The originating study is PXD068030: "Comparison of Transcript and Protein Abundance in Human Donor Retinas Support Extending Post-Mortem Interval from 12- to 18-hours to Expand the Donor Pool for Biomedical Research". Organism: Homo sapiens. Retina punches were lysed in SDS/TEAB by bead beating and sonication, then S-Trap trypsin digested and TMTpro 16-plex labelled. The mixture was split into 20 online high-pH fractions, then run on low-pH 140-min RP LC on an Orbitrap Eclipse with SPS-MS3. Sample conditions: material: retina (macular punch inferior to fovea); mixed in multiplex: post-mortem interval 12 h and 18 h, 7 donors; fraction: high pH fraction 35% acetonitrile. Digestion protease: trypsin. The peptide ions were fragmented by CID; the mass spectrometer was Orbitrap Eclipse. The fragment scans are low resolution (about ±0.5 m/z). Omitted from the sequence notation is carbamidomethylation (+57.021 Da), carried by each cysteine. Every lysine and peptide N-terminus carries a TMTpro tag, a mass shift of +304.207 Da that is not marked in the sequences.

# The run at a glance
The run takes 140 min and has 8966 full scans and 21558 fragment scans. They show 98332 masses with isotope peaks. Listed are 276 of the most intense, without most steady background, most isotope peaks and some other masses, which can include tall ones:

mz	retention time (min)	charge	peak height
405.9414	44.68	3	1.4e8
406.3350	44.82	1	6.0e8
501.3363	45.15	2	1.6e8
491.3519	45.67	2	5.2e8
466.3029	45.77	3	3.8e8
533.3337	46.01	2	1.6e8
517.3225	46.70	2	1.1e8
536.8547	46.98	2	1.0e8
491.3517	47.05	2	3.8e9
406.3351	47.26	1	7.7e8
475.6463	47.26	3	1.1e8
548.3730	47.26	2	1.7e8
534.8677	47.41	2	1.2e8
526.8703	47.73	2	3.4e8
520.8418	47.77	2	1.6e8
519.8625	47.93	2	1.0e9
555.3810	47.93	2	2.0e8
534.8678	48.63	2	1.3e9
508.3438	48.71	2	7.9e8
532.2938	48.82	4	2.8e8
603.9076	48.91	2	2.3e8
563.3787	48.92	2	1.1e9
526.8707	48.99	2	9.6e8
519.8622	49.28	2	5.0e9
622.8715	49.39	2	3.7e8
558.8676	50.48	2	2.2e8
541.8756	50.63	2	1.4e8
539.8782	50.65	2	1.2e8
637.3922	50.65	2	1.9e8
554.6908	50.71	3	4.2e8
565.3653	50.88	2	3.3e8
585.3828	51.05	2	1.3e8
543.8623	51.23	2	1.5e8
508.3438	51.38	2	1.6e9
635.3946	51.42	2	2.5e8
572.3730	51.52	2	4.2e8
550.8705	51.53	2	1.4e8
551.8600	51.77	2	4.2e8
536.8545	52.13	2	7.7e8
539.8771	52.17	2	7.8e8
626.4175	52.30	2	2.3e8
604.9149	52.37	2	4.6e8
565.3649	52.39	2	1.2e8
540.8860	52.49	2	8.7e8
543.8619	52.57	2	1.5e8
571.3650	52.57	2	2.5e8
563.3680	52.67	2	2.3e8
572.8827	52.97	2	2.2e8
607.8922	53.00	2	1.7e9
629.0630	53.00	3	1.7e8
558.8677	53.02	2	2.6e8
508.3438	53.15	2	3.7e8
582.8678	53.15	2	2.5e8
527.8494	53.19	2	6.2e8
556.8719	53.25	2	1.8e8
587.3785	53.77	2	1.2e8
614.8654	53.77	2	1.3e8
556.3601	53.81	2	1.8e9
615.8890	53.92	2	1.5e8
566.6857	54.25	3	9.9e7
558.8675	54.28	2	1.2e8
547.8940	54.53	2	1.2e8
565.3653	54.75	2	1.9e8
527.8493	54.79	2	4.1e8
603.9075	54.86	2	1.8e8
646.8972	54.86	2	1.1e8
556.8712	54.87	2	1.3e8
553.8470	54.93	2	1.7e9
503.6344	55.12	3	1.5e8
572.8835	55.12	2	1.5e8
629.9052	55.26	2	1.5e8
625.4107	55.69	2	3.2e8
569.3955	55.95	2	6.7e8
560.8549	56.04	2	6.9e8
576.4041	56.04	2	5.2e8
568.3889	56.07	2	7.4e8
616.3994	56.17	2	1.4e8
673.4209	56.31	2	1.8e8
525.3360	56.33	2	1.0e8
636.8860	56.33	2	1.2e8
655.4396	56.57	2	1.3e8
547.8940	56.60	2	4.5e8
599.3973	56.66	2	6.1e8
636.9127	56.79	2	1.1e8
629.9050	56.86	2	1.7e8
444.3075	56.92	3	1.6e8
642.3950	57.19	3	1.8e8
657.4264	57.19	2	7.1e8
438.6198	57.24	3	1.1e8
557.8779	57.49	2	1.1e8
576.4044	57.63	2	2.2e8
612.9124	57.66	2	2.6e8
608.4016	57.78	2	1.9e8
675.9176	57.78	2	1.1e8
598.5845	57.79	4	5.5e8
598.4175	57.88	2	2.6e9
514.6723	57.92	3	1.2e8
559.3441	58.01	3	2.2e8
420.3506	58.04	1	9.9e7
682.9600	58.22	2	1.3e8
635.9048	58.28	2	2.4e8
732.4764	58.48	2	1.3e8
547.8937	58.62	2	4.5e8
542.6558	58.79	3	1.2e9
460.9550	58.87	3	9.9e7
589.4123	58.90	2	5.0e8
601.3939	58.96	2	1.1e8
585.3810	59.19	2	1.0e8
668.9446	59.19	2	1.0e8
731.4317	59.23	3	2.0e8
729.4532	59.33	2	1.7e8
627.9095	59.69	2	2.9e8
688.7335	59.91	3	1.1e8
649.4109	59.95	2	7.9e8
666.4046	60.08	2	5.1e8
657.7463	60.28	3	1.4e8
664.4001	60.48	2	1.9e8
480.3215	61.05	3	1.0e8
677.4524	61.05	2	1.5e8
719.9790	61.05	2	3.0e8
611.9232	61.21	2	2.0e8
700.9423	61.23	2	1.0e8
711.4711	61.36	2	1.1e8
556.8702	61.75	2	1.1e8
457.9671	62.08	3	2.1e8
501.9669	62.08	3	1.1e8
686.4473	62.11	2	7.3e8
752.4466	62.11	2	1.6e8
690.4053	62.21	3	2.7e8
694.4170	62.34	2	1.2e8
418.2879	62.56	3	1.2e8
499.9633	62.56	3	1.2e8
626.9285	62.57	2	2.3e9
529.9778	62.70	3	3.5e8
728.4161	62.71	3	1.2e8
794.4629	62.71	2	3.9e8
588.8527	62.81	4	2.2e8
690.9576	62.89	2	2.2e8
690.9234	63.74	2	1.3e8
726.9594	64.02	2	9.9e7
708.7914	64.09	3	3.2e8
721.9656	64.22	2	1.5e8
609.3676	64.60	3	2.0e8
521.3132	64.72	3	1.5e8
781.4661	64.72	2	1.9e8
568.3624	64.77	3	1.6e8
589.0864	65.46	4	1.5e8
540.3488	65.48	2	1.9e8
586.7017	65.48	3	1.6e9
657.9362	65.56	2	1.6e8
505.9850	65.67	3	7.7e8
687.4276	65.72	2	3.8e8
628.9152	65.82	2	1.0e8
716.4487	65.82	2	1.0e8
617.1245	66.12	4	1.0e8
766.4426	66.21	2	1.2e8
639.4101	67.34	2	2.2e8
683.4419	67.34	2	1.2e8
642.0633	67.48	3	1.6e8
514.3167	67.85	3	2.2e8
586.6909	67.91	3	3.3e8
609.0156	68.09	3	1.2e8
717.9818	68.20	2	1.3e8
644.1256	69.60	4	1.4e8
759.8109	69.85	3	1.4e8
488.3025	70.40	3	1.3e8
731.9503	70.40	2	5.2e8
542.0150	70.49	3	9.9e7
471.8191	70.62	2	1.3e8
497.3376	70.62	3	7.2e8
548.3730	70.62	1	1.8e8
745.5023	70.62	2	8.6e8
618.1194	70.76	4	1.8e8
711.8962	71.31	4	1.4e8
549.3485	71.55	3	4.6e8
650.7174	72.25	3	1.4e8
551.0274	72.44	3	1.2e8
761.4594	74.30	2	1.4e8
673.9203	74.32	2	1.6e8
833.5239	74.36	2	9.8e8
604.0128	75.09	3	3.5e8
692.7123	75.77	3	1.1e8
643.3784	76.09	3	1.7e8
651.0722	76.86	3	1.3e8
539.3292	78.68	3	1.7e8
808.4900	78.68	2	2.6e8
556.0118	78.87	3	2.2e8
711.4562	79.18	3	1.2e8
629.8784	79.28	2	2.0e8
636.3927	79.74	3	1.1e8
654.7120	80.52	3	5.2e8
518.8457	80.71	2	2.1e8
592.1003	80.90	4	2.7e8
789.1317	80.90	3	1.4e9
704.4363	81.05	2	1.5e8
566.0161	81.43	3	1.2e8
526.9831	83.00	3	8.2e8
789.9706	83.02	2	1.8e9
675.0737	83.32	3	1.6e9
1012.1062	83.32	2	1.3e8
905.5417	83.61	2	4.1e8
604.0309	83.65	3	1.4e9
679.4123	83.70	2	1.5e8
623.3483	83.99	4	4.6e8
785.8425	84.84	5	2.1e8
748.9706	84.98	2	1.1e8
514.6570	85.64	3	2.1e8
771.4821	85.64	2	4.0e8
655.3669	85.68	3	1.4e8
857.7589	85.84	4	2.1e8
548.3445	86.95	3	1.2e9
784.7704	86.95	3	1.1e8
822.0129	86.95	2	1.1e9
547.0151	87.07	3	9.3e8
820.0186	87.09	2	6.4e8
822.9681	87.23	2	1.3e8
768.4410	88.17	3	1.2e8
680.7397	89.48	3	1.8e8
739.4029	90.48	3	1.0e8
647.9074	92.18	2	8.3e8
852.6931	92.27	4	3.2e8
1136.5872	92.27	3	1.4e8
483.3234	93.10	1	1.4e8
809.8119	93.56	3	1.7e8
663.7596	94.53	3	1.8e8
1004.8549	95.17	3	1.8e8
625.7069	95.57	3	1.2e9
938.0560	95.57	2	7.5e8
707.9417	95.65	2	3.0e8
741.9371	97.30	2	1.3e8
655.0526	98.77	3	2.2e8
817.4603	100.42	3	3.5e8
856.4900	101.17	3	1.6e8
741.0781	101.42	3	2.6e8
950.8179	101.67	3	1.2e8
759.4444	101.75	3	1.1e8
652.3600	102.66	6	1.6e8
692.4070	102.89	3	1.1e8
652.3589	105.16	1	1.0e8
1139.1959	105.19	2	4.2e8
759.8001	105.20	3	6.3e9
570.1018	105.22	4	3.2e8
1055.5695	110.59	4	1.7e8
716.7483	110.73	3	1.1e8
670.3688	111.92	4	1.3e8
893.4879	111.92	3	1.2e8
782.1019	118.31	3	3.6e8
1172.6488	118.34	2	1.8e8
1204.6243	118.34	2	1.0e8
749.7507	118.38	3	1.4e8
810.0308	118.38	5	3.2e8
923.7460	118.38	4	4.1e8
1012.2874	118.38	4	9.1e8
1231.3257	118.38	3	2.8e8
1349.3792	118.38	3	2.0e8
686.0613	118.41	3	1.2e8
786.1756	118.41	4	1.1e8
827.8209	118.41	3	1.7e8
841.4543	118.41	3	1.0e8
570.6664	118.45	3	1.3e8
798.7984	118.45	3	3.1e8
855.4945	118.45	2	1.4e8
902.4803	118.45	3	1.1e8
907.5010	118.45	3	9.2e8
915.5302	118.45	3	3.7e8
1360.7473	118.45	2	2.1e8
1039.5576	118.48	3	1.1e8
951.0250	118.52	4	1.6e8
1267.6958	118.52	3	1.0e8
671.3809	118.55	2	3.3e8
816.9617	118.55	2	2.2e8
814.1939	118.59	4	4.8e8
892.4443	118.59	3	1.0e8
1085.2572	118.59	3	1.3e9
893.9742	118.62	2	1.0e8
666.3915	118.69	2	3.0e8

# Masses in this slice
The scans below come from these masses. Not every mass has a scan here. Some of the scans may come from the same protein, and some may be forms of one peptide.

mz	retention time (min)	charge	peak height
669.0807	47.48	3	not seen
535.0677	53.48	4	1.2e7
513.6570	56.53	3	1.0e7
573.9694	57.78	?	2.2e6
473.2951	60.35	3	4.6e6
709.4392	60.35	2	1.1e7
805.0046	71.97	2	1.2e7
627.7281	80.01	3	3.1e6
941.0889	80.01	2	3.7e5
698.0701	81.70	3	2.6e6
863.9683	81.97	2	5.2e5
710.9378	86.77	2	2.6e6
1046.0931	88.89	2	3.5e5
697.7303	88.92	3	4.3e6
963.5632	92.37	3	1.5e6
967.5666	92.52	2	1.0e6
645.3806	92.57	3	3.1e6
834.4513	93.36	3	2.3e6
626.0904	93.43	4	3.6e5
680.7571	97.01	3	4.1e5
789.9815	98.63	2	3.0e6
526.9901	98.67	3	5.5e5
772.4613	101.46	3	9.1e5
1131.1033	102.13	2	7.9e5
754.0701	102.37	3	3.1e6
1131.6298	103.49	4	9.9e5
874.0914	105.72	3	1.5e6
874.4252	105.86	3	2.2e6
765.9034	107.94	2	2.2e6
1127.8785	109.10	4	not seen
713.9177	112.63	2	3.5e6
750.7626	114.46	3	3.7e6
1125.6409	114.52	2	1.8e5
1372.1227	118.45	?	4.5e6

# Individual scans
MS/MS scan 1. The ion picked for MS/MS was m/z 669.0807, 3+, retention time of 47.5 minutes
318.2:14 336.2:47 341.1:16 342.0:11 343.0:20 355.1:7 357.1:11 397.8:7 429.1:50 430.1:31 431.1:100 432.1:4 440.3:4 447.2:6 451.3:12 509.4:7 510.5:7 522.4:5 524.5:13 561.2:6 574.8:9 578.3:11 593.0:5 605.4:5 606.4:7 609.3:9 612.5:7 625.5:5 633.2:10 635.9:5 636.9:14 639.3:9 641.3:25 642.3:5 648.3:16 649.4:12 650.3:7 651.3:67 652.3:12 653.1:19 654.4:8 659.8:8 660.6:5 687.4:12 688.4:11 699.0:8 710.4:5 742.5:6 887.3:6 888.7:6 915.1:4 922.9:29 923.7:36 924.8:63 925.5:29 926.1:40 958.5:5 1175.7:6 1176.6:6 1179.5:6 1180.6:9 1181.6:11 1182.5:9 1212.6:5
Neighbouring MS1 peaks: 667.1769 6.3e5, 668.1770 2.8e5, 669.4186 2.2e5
Fragment annotation:
397.8  b2²⁺
429.1  y5²⁺
451.3  y1
522.4  y2
524.5  b5²⁺
574.8  b6²⁺
606.4  y9²⁺
609.3  y3
648.3  b7²⁺
699.0  b8²⁺
710.4  y4
742.5  b9²⁺
958.5  y6
Putative IDs: {"GKPGVTFTSAK": "85%"}
Source protein: (E3-independent) E2 ubiquitin-conjugating enzyme (UBE2O, Q9C0C9)

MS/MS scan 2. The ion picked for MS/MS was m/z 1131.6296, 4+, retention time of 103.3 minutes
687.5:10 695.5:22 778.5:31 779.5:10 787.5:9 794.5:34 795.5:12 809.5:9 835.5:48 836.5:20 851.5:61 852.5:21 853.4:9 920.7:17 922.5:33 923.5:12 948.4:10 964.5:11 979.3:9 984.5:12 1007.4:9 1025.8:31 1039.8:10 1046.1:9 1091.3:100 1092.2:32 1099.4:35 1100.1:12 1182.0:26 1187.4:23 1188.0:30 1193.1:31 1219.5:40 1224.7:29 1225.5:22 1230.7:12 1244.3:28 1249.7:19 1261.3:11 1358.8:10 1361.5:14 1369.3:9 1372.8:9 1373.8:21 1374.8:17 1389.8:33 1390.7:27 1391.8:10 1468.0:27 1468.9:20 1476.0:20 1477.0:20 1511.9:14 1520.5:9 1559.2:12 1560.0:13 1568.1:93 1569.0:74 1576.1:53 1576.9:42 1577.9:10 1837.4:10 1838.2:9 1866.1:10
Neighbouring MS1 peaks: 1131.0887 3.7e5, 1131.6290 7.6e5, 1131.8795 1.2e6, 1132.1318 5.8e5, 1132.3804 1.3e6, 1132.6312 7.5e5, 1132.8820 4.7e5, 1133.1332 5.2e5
Fragment annotation:
695.5  y10²⁺
794.5  y4
795.5  y4 M+1
809.5  b5
851.5  y5
852.5  y5 M+1
920.7  b15²⁺
922.5  b6
923.5  b6 M+1
964.5  y6
1025.8  b17²⁺
1091.3  b18²⁺
1369.3  y36³⁺
1372.8  y10-NH3
1389.8  y10
1390.7  y10 M+1
1468.0  b25²⁺
1568.1  b27²⁺
1837.4  b32²⁺
Putative IDs: {"NSFGVIPSTPLAIHTPLMPNQSIDVSLPLNTLGPVM[Oxidation]K": "85%", "NSFGVIPSTPLAIHTPLM[Oxidation]PNQSIDVSLPLNTLGPVMK": "5%"}
The fragments leave the site open.
Source protein: AP-2 complex subunit beta (AP2B1, P63010)

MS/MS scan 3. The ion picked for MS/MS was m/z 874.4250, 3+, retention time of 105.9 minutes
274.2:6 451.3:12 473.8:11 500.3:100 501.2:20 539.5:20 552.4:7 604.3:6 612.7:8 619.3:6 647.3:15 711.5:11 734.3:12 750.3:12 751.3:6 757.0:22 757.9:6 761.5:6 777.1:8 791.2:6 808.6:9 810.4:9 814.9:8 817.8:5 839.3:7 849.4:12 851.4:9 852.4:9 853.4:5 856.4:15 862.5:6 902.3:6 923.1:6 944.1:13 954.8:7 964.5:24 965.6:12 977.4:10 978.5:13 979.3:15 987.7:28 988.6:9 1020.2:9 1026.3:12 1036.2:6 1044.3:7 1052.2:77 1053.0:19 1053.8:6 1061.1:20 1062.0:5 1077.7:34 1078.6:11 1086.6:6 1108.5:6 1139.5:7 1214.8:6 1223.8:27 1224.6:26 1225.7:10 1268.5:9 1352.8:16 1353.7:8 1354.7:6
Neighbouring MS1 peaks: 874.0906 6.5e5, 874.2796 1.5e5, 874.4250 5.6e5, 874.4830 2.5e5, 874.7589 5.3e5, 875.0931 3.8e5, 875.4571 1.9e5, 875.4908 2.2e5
Fragment annotation:
274.2  y2
500.3  y4
501.2  y4 M+1
539.5  b7²⁺
619.3  b3
647.3  y5
734.3  y6
750.3  b4
751.3  b4 M+1
757.0  b10²⁺
849.4  y7
851.4  b5
944.1  b13²⁺
964.5  b6
965.6  b6 M+1
977.4  y8
978.5  b14-H2O²⁺
987.7  b14²⁺
1052.2  b15-H2O²⁺
1061.1  b15²⁺
1077.7  b7
1078.6  b7 M+1
1108.5  y9
1223.8  b18²⁺
1268.5  y10
1352.8  b9
1353.7  b9 M+1
Putative IDs: {"SNIMTLLFQCMQDSM[Oxidation]PEVR selected as M+1": "99%"}
Source protein: Transportin-2 (TNPO2, O14787)

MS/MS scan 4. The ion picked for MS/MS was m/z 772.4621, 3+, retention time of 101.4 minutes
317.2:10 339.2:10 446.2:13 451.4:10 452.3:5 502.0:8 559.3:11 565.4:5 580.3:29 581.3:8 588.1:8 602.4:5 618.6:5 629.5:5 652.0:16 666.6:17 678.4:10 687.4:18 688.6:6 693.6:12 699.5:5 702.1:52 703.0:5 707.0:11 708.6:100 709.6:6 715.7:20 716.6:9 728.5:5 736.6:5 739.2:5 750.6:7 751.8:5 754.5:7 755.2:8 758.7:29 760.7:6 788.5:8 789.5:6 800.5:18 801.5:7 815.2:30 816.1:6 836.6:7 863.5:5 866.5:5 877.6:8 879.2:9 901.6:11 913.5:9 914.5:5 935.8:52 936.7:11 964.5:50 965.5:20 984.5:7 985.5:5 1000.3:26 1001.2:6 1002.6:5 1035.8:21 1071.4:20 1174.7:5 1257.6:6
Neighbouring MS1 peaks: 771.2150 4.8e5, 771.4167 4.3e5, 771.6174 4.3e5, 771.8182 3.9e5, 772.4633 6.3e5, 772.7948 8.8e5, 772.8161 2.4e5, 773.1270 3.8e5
Fragment annotation:
317.2  y3
446.2  y4
451.4  b6²⁺
559.3  y5
602.4  b9²⁺
618.6  b3
666.6  b10²⁺
687.4  y6
688.6  y6 M+1
702.1  b11²⁺
758.7  b12²⁺
788.5  b5
800.5  y7
801.5  y7 M+1
815.2  b13²⁺
879.2  b14²⁺
901.6  b6
913.5  y8
914.5  y8 M+1
935.8  b15²⁺
984.5  y9
985.5  y9 M+1
1000.3  b16²⁺
1002.6  b7
1035.8  b17²⁺
1071.4  b18²⁺
Putative IDs: {"TLVGLLTSNQALLQLEAAR": "90%"}
Source protein: Transmembrane and coiled-coil domain-containing protein 6 (TMCO6, Q96DC7)

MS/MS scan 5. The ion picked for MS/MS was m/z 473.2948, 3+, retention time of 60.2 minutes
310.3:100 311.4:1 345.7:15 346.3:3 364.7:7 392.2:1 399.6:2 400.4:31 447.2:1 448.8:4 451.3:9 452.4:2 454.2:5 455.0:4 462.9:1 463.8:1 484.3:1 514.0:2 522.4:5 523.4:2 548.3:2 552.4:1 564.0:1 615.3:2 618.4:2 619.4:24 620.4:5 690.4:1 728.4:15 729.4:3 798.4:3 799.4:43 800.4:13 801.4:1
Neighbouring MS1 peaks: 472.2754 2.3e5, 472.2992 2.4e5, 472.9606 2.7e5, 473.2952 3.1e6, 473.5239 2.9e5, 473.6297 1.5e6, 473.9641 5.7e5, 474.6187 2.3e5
Fragment annotation:
310.3  y3²⁺
345.7  y4²⁺
364.7  b3²⁺
400.4  b4²⁺
448.8  b5²⁺
451.3  y1
452.4  y1 M+1
522.4  y2
523.4  y2 M+1
615.3  b2
619.4  y3
620.4  y3 M+1
690.4  y4
728.4  b3
729.4  b3 M+1
799.4  b4
800.4  b4 M+1
Putative IDs: {"YFIAPAK": "99%"}
Source protein: Laminin subunit gamma-1 (LAMC1, P11047)

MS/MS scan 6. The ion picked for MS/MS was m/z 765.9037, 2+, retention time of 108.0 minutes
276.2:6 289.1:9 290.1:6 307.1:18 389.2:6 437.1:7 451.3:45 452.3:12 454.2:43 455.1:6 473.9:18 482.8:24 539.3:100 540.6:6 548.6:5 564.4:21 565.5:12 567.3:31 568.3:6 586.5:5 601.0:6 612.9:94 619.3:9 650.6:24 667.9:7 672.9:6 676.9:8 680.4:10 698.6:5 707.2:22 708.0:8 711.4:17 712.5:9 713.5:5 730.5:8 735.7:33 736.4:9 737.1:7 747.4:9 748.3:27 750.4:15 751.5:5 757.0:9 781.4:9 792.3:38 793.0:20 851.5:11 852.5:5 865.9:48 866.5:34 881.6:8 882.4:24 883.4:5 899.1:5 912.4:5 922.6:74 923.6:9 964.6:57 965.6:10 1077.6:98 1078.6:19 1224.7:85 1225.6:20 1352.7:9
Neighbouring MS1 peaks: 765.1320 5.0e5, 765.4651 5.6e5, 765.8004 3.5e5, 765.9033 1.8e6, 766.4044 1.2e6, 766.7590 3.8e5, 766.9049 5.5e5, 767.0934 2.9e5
Fragment annotation:
289.1  y2-H2O
307.1  y2
437.1  y3-NH3
454.2  y3
455.1  y3 M+1
567.3  y4
568.3  y4 M+1
619.3  b3
680.4  y5
750.4  b4
751.5  b4 M+1
757.0  prec-H2O²⁺
781.4  y6
851.5  b5
852.5  b5 M+1
912.4  y7
964.6  b6
965.6  b6 M+1
1077.6  b7
1078.6  b7 M+1
1224.7  b8
1225.6  b8 M+1
1352.7  b9
Putative IDs: {"SNIMTLLFQC": "99%"}
Source protein: Transportin-2 (TNPO2, O14787)

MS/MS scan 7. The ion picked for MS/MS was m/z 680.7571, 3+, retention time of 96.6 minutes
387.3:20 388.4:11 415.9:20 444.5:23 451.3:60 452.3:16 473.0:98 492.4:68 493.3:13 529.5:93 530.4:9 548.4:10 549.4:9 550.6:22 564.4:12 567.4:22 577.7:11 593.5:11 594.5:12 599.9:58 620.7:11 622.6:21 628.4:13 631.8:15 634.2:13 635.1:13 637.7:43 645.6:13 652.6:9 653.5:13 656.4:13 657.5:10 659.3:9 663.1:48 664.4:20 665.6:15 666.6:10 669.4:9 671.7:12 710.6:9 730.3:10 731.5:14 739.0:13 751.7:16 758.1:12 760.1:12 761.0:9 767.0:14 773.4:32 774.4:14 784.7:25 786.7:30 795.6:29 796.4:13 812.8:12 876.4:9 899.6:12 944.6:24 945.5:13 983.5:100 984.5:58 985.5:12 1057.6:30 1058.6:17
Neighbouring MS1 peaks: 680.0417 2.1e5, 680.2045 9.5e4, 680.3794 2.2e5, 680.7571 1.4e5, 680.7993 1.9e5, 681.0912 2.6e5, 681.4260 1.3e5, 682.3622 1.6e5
Fragment annotation:
387.3  y6²⁺
451.3  y3
452.3  y3 M+1
473.0  b7²⁺
492.4  y8²⁺
529.5  b8²⁺
731.5  b4 or b12²⁺
773.4  y6
774.4  y6 M+1
786.7  b13-H2O²⁺
795.6  b13²⁺
944.6  b7
945.5  b7 M+1
983.5  y8
984.5  y8 M+1
1057.6  b8
1058.6  b8 M+1
Putative IDs: {"TVLLVGGLPLPPQLYR": "90%"}
Source protein: Probable ATP-dependent RNA helicase DDX59 (DDX59, Q5T1V6)

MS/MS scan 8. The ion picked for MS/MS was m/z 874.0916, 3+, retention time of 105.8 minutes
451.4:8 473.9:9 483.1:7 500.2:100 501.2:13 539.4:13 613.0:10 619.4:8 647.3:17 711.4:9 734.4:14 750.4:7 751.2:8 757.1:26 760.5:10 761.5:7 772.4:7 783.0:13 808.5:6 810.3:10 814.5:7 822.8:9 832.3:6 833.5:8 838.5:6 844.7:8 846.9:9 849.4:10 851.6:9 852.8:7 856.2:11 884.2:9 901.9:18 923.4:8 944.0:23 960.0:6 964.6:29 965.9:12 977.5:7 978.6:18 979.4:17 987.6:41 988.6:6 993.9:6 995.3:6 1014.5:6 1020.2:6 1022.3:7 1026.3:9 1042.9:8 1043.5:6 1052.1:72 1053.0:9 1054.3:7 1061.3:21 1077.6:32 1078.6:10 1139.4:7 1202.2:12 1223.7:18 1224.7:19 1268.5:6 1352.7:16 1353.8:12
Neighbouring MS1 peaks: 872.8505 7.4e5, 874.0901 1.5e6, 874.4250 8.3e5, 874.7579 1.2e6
Relative to scan 6, this peptide measures about 1089.46 Da heavier. Shared peaks include scan 6's b3, b4, b5, b6, b7, b8 and b9.
Fragment annotation:
500.2  y4
501.2  y4 M+1
539.4  b7²⁺
613.0  b8²⁺
619.4  b3
647.3  y5
734.4  y6
750.4  b4
757.1  b10²⁺
772.4  y12²⁺
822.8  b11²⁺
832.3  y7-NH3
833.5  b5-H2O
849.4  y7
851.6  b5
944.0  b13²⁺
964.6  b6
977.5  y8
978.6  b14-H2O²⁺
987.6  b14²⁺
1052.1  b15-H2O²⁺
1061.3  b15²⁺
1077.6  b7
1078.6  b7 M+1
1223.7  b18²⁺
1224.7  b8
1268.5  y10
1352.7  b9
1353.8  b9 M+1
Putative IDs: {"SNIMTLLFQCMQDSM[Oxidation]PEVR": "99%"}
Source protein: Transportin-2 (TNPO2, O14787)

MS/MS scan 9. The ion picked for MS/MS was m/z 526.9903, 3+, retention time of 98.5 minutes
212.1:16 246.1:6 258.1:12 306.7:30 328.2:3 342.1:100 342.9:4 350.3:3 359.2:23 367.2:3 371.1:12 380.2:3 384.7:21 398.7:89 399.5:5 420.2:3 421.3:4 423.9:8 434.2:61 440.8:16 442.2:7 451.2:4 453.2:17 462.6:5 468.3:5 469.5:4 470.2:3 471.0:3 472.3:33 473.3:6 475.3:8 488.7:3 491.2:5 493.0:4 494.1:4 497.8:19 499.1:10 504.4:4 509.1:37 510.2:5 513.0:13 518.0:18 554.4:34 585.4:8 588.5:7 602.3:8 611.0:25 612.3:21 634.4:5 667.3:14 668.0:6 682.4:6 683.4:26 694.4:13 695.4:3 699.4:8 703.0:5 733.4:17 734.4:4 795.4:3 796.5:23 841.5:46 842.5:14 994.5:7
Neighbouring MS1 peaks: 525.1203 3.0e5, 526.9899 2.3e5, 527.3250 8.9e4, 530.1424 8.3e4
Fragment annotation:
246.1  y2
350.3  y6²⁺
359.2  y3
423.9  y7²⁺
440.8  b5²⁺
472.3  y4
491.2  a2
497.8  b6²⁺
554.4  b7²⁺
585.4  y5
611.0  b8²⁺
634.4  b3
667.3  b9²⁺
699.4  y6
703.0  b10²⁺
733.4  b4
734.4  b4 M+1
994.5  b6
Putative IDs: {"TLDVFNIILAR": "99%"}
Source protein: Intermembrane lipid transfer protein VPS13C (VPS13C, Q709C8)

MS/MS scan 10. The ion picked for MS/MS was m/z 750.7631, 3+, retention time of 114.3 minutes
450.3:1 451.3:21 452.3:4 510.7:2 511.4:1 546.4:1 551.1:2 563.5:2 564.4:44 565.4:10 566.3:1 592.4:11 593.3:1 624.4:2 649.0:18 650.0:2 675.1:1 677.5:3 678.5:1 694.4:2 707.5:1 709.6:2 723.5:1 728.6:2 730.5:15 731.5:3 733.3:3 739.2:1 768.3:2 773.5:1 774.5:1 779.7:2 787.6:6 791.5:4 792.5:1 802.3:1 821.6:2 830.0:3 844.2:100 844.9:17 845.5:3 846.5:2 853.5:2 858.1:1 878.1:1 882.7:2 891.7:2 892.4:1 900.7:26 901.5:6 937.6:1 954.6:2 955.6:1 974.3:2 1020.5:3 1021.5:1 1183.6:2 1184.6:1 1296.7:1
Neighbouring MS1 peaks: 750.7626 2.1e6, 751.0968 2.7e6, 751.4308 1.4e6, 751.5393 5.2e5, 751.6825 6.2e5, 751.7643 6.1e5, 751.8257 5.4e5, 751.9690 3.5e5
Fragment annotation:
451.3  y1
452.3  y1 M+1
564.4  y2
565.4  y2 M+1
592.4  b7²⁺
649.0  b8²⁺
677.5  y3
678.5  y3 M+1
730.5  b9²⁺
787.6  b10²⁺
791.5  y4
792.5  y4 M+1
844.2  b11²⁺
900.7  b12²⁺
1020.5  b6
1021.5  b6 M+1
Putative IDs: {"CLELAEYLYNIIK": "99%"}
Source protein: Glutamate decarboxylase 2 (GAD2, Q05329)

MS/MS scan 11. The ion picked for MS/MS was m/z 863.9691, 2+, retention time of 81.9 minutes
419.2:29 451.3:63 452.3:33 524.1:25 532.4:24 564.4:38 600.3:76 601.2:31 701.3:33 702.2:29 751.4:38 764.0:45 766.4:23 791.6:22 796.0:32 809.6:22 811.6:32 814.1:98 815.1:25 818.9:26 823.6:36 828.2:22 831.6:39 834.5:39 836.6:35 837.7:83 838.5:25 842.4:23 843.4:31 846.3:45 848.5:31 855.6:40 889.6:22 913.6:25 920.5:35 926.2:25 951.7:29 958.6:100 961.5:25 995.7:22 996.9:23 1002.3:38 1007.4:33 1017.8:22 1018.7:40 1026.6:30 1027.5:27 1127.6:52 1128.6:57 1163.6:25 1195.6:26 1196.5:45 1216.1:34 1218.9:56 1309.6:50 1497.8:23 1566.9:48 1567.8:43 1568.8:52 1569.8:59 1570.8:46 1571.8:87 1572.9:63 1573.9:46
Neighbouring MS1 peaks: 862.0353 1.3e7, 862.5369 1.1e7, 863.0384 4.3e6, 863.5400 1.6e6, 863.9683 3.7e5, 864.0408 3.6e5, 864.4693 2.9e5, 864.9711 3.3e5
Fragment annotation:
419.2  b1
532.4  b2
600.3  y5
601.2  y5 M+1
701.3  y6
766.4  b4
913.6  b5
961.5  y8
1026.6  b6
1127.6  b7
1195.6  y10
Putative IDs: {"NLSFFLTPPCAR": "99%"}
Source protein: Signal transducer and activator of transcription 1-alpha/beta (STAT1, P42224)

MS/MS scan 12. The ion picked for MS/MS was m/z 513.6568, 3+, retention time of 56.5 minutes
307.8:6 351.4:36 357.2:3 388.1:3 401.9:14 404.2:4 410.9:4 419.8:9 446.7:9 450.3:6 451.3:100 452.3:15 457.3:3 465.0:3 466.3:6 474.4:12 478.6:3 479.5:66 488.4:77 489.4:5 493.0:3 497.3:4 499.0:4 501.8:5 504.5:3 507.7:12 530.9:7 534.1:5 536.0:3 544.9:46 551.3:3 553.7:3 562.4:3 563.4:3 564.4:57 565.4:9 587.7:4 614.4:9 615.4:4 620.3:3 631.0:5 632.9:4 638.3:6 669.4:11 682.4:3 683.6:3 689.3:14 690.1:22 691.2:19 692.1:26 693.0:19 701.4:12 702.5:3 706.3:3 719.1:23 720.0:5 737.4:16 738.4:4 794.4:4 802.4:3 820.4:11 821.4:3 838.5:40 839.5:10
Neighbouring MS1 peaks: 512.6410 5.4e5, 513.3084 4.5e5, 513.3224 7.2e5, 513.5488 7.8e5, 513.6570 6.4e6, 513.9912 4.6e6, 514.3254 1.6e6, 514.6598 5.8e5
Fragment annotation:
351.4  y3²⁺
401.9  y4²⁺
404.2  b1
419.8  b5²⁺
451.3  y1
452.3  y1 M+1
479.5  b6-H2O²⁺
488.4  b6²⁺
507.7  prec-H2O³⁺
544.9  b7²⁺
551.3  b2
564.4  y2
565.4  y2 M+1
620.3  b3-H2O
638.3  b3
701.4  y3
702.5  y3 M+1
737.4  b4
738.4  b4 M+1
802.4  y4
820.4  b5-H2O
821.4  b5-H2O M+1
838.5  b5
839.5  b5 M+1
Putative IDs: {"VFSVTHIK": "99%"}
Source protein: Synaptic vesicle glycoprotein 2A (SV2A, Q7L0J3)

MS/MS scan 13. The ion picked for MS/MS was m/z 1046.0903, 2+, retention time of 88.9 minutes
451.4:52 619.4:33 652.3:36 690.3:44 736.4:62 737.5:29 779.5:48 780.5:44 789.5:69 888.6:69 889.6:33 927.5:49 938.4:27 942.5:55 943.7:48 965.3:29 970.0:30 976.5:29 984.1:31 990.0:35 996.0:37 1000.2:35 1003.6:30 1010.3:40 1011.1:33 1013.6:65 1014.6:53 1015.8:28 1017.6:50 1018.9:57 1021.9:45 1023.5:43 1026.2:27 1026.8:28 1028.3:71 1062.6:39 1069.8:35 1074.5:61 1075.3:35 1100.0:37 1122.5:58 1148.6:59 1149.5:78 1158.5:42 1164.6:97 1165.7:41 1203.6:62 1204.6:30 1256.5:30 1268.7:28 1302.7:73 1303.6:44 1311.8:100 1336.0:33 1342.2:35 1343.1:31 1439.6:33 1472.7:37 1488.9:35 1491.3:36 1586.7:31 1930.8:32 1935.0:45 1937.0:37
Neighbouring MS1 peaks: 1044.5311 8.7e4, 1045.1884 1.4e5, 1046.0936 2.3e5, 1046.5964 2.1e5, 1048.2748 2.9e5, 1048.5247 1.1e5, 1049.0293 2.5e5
Fragment annotation:
451.4  y1
619.4  b3
652.3  y3
690.3  b4
780.5  y4
789.5  b5
888.6  b6
889.6  b6 M+1
927.5  y5
1017.6  b7
1074.5  y6
1075.3  y6 M+1
1164.6  b8
1165.7  b8 M+1
1203.6  y7
1204.6  y7 M+1
1302.7  y8
1303.6  y8 M+1
1311.8  b9
1472.7  y10
1586.7  y11
Putative IDs: {"TVNAVVEFFQSNK": "99%"}
Source protein: Intermembrane lipid transfer protein VPS13C (VPS13C, Q709C8)

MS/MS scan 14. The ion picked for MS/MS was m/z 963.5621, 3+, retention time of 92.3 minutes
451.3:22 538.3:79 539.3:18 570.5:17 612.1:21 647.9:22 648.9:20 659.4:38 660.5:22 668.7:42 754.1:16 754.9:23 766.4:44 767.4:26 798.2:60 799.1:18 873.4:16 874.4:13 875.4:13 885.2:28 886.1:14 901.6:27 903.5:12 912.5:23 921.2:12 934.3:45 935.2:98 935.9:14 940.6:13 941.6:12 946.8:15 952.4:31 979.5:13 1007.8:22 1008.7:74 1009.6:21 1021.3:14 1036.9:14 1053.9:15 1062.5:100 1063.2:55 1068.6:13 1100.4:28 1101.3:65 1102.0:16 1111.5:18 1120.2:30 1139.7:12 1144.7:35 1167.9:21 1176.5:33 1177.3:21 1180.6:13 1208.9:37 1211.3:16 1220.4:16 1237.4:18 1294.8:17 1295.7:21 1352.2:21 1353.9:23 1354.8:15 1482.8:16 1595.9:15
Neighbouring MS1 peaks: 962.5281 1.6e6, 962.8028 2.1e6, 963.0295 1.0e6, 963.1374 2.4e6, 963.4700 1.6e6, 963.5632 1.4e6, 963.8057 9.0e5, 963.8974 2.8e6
Fragment annotation:
451.3  y1
538.3  y2
539.3  y2 M+1
647.9  y9²⁺
659.4  b3
668.7  b10-H2O²⁺
766.4  y4
767.4  y4 M+1
798.2  b12²⁺
940.6  b6
979.5  y6
1062.5  b17²⁺
1068.6  b7
1139.7  b8
1176.5  b19²⁺
1180.6  y8
1294.8  y9
1353.9  b10
1354.8  b10 M+1
Putative IDs: {"QLLPALQATLQLNNSNVDISK": "99%"}
Source protein: WW domain-containing adapter protein with coiled-coil (WAC, Q9BTA9)

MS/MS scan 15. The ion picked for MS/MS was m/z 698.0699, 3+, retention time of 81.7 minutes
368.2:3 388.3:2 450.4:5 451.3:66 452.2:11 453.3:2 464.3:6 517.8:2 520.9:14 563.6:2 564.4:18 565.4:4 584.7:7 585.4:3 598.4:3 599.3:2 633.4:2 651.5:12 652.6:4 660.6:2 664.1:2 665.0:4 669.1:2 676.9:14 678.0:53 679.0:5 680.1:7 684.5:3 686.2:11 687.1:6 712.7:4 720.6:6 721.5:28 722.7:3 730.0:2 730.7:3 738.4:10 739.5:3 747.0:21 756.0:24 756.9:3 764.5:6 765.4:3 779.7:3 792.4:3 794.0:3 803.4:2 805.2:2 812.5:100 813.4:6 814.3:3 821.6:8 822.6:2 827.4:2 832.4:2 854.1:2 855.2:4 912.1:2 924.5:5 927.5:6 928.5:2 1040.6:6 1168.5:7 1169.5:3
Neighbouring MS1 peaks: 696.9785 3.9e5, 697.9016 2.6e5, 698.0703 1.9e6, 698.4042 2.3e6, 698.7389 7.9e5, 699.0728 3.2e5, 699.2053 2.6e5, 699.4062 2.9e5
Fragment annotation:
451.3  y1
452.2  y1 M+1
520.9  b7²⁺
564.4  y2
565.4  y2 M+1
633.4  y3-H2O
651.5  y3
652.6  y3 M+1
665.0  y8²⁺
678.0  b9²⁺
721.5  b10²⁺
738.4  y4
739.5  y4 M+1
756.0  b11-H2O²⁺
764.5  b5
765.4  b5 M+1
812.5  b12-H2O²⁺
821.6  b12²⁺
924.5  y5
927.5  b6
928.5  b6 M+1
1040.6  b7
1168.5  b8
1169.5  b8 M+1
Putative IDs: {"SISTAYLQWSSLK": "99%"}
Source protein: Immunoglobulin heavy variable 5-10-1 (IGHV5-10-1, A0A0J9YXX1) (or a close relative)

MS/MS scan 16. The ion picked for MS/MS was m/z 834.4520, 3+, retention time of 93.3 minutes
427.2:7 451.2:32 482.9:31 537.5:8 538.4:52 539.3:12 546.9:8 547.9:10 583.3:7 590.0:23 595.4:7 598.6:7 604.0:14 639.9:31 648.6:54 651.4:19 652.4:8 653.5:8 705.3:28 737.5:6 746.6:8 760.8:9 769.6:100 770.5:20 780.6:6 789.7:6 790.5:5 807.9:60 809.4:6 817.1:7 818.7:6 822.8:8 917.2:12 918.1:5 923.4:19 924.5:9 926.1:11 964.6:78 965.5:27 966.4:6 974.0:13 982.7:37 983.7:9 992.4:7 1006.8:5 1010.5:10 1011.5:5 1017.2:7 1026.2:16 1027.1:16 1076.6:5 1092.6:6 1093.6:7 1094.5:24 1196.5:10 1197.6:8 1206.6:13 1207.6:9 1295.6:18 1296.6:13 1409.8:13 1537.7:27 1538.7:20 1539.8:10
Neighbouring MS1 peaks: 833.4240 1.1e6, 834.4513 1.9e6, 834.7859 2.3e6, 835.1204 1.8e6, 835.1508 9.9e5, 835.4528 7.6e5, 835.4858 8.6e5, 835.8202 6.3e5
Fragment annotation:
451.2  y1
482.9  y6²⁺
538.4  y2
539.3  y2 M+1
546.9  y7²⁺
604.0  y8²⁺
648.6  b8²⁺
651.4  y3
652.4  y3 M+1
705.3  b9²⁺
746.6  y10²⁺
769.6  b10²⁺
789.7  y11²⁺
917.2  b13-H2O²⁺
923.4  b5
924.5  b5 M+1
926.1  b13²⁺
964.6  y6
965.5  y6 M+1
982.7  b14²⁺
992.4  b6-H2O
1010.5  b6
1011.5  b6 M+1
1017.2  b15-H2O²⁺
1026.2  b15²⁺
1092.6  y7
1196.5  b7
1197.6  b7 M+1
1206.6  y8
1207.6  y8 M+1
1295.6  b8
1296.6  b8 M+1
1409.8  b9
1537.7  b10
1538.7  b10 M+1
Putative IDs: {"TMSLWSWVNQPSELSK": "99%"}
Source protein: Myotubularin-related protein 9 (MTMR9, Q96QG7)

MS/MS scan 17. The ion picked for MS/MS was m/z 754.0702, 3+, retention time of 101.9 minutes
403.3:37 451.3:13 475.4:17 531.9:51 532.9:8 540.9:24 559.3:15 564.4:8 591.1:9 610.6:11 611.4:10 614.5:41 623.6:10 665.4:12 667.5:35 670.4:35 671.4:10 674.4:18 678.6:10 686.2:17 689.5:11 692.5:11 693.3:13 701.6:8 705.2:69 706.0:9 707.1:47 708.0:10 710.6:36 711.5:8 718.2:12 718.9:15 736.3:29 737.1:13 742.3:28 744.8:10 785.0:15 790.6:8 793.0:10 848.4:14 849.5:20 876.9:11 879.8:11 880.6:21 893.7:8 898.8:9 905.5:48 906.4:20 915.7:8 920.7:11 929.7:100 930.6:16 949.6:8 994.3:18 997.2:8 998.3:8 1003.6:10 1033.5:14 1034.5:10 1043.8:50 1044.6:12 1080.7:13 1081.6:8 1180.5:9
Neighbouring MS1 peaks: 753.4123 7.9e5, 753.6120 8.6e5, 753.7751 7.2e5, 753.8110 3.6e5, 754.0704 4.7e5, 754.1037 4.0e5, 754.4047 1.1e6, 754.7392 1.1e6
Fragment annotation:
403.3  y3
559.3  y5
591.1  y11²⁺
614.5  b8²⁺
670.4  b3
671.4  b3 M+1
674.4  y6
678.6  b9²⁺
707.1  b10²⁺
785.0  b12-H2O²⁺
848.4  y8
880.6  b5
905.5  y9
906.4  y9 M+1
920.7  b15-H2O²⁺
929.7  b15²⁺
949.6  b6-H2O
994.3  b16²⁺
1033.5  y10
1034.5  y10 M+1
1043.8  b17²⁺
1080.7  b7
1081.6  b7 M+1
1180.5  y11
Putative IDs: {"FAFPLSLFQGSSDGVEVR": "99%"}
Source protein: Translation initiation factor eIF2B subunit epsilon (EIF2B5, Q13144)

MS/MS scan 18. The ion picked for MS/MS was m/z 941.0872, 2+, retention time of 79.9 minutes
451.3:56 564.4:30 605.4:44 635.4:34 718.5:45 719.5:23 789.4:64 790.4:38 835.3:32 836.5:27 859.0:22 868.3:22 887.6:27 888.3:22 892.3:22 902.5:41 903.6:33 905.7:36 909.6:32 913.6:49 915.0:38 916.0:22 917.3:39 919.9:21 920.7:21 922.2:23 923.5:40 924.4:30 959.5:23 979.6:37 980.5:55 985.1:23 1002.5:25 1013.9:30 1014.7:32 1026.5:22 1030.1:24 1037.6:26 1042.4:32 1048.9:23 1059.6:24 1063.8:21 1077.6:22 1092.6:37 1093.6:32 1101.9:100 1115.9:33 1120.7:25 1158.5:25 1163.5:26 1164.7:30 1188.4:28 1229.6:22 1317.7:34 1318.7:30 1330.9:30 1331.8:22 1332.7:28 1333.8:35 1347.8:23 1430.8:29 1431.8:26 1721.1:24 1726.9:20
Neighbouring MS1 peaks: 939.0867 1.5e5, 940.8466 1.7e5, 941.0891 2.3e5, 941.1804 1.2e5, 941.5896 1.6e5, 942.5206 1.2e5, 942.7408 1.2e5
Fragment annotation:
451.3  y1
564.4  y2
605.4  b4
635.4  y3
718.5  b5
719.5  b5 M+1
789.4  b6
790.4  b6 M+1
902.5  b7
959.5  b8
979.6  y7
1092.6  y8
1093.6  y8 M+1
1317.7  b12
1318.7  b12 M+1
1347.8  y11
1430.8  b13
1431.8  b13 M+1
Putative IDs: {"ASAALALGSSLALK": "99%"}
Source protein: Synaptic vesicle glycoprotein 2A (SV2A, Q7L0J3)

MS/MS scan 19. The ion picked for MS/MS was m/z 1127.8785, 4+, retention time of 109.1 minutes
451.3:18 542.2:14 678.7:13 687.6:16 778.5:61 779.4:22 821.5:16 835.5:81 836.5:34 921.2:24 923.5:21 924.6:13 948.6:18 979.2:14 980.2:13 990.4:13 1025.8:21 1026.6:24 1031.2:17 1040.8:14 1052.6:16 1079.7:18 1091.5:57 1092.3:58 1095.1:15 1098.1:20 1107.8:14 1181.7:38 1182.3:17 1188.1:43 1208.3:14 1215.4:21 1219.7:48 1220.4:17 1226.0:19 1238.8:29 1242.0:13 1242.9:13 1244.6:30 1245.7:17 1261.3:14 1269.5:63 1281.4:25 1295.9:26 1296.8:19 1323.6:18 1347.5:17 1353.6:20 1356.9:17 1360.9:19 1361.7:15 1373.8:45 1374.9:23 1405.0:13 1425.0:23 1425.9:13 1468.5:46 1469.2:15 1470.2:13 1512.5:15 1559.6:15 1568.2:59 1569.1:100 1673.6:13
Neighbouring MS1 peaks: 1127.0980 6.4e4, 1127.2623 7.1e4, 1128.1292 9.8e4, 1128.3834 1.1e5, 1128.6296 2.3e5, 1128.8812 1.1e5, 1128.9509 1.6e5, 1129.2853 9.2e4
Against scan 2, the neutral mass is about 15.00 Da lighter. Recurring here: that scan's b15²⁺, b18²⁺, b25²⁺ and b27²⁺. Shifted by that mass, divided by the ion's charge: that scan's y10²⁺ to 687.6.
Fragment annotation:
451.3  y1
687.6  y10²⁺
778.5  y4
779.4  y4 M+1
835.5  y5
836.5  y5 M+1
921.2  b15²⁺
923.5  b6
924.6  b6 M+1
948.6  y6
1031.2  y26³⁺
1091.5  b18²⁺
1188.1  b20-H2O²⁺
1261.3  b21²⁺
1295.9  b22-H2O²⁺
1361.7  b23²⁺
1373.8  y10
1374.9  y10 M+1
1468.5  b25²⁺
1568.2  b27²⁺
1673.6  b29²⁺
Putative IDs: {"N[Deamidated]SFGVIPSTPLAIHTPLMPNQSIDVSLPLNTLGPVMK": "75%"}
Source protein: AP-2 complex subunit beta (AP2B1, P63010), if the peptide is right

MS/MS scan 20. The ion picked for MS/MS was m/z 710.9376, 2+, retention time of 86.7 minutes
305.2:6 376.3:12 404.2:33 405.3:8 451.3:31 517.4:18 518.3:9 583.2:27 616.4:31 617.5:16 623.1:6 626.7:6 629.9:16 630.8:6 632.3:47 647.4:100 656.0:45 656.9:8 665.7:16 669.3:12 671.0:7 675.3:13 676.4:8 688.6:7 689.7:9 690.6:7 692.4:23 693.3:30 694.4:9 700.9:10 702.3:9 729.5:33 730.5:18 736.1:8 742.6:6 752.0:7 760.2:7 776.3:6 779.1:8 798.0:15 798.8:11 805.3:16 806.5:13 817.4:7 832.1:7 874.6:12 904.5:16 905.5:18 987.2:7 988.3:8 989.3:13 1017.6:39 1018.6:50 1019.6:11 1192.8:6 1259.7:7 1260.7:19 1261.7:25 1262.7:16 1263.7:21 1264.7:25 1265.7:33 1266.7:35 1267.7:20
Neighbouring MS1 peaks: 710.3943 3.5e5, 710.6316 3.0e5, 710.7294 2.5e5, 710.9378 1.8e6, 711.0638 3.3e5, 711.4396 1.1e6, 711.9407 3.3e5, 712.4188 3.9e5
Fragment annotation:
305.2  y2-NH3
376.3  a1
404.2  b1
405.3  b1 M+1
517.4  b2
616.4  b3
617.5  b3 M+1
675.3  y5-NH3
692.4  y5
729.5  b4
730.5  b4 M+1
805.3  y6
904.5  y7
1017.6  y8
Putative IDs: {"VLVIPICFR": "95%"}
Source protein: Leucine-rich repeat and calponin homology domain-containing protein 1 (LRCH1, Q9Y2L9)

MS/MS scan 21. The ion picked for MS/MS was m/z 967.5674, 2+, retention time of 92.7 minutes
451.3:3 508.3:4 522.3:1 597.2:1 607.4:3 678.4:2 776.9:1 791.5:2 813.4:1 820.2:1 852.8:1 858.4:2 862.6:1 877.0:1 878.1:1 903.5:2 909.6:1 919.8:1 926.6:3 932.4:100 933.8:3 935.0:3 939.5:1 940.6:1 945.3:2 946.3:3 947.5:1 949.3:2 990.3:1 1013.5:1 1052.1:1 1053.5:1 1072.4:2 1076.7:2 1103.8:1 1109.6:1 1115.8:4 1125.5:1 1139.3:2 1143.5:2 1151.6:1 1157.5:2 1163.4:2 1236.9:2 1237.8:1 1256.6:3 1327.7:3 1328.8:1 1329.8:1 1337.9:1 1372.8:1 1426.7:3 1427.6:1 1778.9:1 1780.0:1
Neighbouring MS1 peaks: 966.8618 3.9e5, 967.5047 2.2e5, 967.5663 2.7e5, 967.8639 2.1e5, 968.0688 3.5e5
Fragment annotation:
451.3  y1
508.3  y2
607.4  y3
678.4  y4
858.4  b4
1076.7  y8
1143.5  b7
1256.6  b8
1327.7  b9
1328.8  b9 M+1
1426.7  b10
1427.6  b10 M+1
Putative IDs: {"YENFLTALAVGK": "99%"}
Source protein: Spectrin beta chain, non-erythrocytic 5 (SPTBN5, Q9NRC6)

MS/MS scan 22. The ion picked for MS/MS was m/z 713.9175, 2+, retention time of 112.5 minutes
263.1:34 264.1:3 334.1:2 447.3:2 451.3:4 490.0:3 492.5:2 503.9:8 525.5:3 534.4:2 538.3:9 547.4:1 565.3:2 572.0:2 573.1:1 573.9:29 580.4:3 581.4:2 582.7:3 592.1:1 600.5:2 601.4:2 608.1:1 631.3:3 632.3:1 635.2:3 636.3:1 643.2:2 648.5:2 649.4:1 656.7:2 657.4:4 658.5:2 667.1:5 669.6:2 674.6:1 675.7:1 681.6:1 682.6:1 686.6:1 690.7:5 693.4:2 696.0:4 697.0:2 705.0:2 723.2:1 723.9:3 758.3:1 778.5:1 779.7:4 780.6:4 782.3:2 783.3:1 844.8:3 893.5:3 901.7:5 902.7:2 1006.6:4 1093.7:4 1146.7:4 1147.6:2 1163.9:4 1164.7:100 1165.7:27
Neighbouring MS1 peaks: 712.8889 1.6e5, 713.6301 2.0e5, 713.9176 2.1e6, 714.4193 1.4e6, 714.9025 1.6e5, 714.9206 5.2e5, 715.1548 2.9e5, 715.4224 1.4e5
Fragment annotation:
263.1  y2
534.4  y5
631.3  y6-NH3
705.0  prec-H2O²⁺
893.5  b5
1006.6  b6
1093.7  b7
1146.7  b8-H2O
1164.7  b8
1165.7  b8 M+1
Putative IDs: {"IFTLNLSAPF": "99%"}
Source protein: Adenosine kinase (ADK, P55263)

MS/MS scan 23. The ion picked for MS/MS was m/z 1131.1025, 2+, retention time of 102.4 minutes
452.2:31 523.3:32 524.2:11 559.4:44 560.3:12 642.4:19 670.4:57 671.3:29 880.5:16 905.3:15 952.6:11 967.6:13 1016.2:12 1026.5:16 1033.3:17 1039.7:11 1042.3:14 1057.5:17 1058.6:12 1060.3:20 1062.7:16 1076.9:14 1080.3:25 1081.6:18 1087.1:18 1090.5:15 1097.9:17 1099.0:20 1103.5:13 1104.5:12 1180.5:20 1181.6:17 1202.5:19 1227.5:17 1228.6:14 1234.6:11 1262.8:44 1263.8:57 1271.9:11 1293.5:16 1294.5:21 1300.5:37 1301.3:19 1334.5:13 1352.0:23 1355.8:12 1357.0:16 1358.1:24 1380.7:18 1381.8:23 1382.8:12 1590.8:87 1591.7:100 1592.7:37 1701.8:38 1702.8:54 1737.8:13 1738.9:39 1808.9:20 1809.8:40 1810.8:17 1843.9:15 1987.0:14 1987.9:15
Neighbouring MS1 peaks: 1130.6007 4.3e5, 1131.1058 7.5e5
Fragment annotation:
452.2  b1
523.3  b2
524.2  b2 M+1
559.4  y5
560.3  y5 M+1
642.4  a3
670.4  b3
671.3  b3 M+1
880.5  b5
905.3  y9
967.6  b6
1033.3  y10
1062.7  b7-H2O
1180.5  y11
1181.6  y11 M+1
1227.5  b8
1228.6  b8 M+1
1293.5  y12
1355.8  b9
1380.7  y13
1590.8  y15
1591.7  y15 M+1
1701.8  b13
1737.8  y16
1808.9  y17
1987.0  b16
1987.9  b16 M+1
Putative IDs: {"FAFPLSLFQGSSDGVEVR selected as M+1": "99%"}
Source protein: Translation initiation factor eIF2B subunit epsilon (EIF2B5, Q13144)

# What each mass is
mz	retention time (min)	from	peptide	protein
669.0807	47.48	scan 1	GKPGVTFTSAK	UBE2O
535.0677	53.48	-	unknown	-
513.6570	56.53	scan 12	VFSVTHIK	SV2A
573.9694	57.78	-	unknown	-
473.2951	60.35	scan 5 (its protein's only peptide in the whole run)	YFIAPAK	LAMC1 (rests on one peptide)
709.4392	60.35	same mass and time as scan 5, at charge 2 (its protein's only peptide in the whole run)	YFIAPAK	LAMC1 (rests on one peptide)
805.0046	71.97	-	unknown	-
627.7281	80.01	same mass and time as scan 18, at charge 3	ASAALALGSSLALK	SV2A
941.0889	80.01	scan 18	ASAALALGSSLALK	SV2A
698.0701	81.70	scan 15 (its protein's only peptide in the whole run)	SISTAYLQWSSLK	IGHV5-10-1 (or a close relative) (rests on one peptide)
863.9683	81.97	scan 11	NLSFFLTPPCAR	STAT1
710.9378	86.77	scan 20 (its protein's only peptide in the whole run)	VLVIPICFR	LRCH1 (rests on one peptide)
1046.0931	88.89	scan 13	TVNAVVEFFQSNK	VPS13C
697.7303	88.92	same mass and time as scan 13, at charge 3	TVNAVVEFFQSNK	VPS13C
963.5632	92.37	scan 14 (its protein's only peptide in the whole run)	QLLPALQATLQLNNSNVDISK	WAC (rests on one peptide)
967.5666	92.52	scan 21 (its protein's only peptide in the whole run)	YENFLTALAVGK	SPTBN5 (rests on one peptide)
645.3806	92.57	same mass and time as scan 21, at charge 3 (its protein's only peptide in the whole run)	YENFLTALAVGK	SPTBN5 (rests on one peptide)
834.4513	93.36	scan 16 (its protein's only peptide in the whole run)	TMSLWSWVNQPSELSK	MTMR9 (rests on one peptide)
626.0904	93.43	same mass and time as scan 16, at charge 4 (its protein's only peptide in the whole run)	TMSLWSWVNQPSELSK	MTMR9 (rests on one peptide)
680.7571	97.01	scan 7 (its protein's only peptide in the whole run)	TVLLVGGLPLPPQLYR	DDX59 (rests on one peptide)
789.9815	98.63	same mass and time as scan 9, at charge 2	TLDVFNIILAR	VPS13C
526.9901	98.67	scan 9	TLDVFNIILAR	VPS13C
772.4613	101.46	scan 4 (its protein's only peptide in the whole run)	TLVGLLTSNQALLQLEAAR	TMCO6 (rests on one peptide)
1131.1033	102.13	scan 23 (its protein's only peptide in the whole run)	FAFPLSLFQGSSDGVEVR selected as M+1	EIF2B5 (rests on one peptide)
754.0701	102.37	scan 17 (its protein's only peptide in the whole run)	FAFPLSLFQGSSDGVEVR	EIF2B5 (rests on one peptide)
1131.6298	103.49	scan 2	NSFGVIPSTPLAIHTPLMPNQSIDVSLPLNTLGPVM[Oxidation]K (site uncertain)	AP2B1
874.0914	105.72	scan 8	SNIMTLLFQCMQDSM[Oxidation]PEVR	TNPO2
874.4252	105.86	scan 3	SNIMTLLFQCMQDSM[Oxidation]PEVR selected as M+1	TNPO2
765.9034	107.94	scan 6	SNIMTLLFQC	TNPO2
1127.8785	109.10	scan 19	N[Deamidated]SFGVIPSTPLAIHTPLMPNQSIDVSLPLNTLGPVMK (uncertain)	AP2B1, if the peptide is right
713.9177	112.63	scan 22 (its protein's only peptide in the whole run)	IFTLNLSAPF	ADK (rests on one peptide)
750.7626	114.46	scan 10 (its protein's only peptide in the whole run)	CLELAEYLYNIIK	GAD2 (rests on one peptide)
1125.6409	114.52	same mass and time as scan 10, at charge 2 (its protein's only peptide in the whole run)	CLELAEYLYNIIK	GAD2 (rests on one peptide)
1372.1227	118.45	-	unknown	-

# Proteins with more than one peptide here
- Scans 3, 6 and 8: 2 peptides of Transportin-2 (TNPO2, O14787). These scans cover residues 663-681 of its 897 residues.
- Scans 9 and 13: 2 peptides of Intermembrane lipid transfer protein VPS13C (VPS13C, Q709C8). These scans cover residues 435-445 and 640-652 of its 3753 residues.
- Scans 12 and 18: 2 peptides of Synaptic vesicle glycoprotein 2A (SV2A, Q7L0J3). These scans cover residues 391-398 and 719-732 of its 742 residues.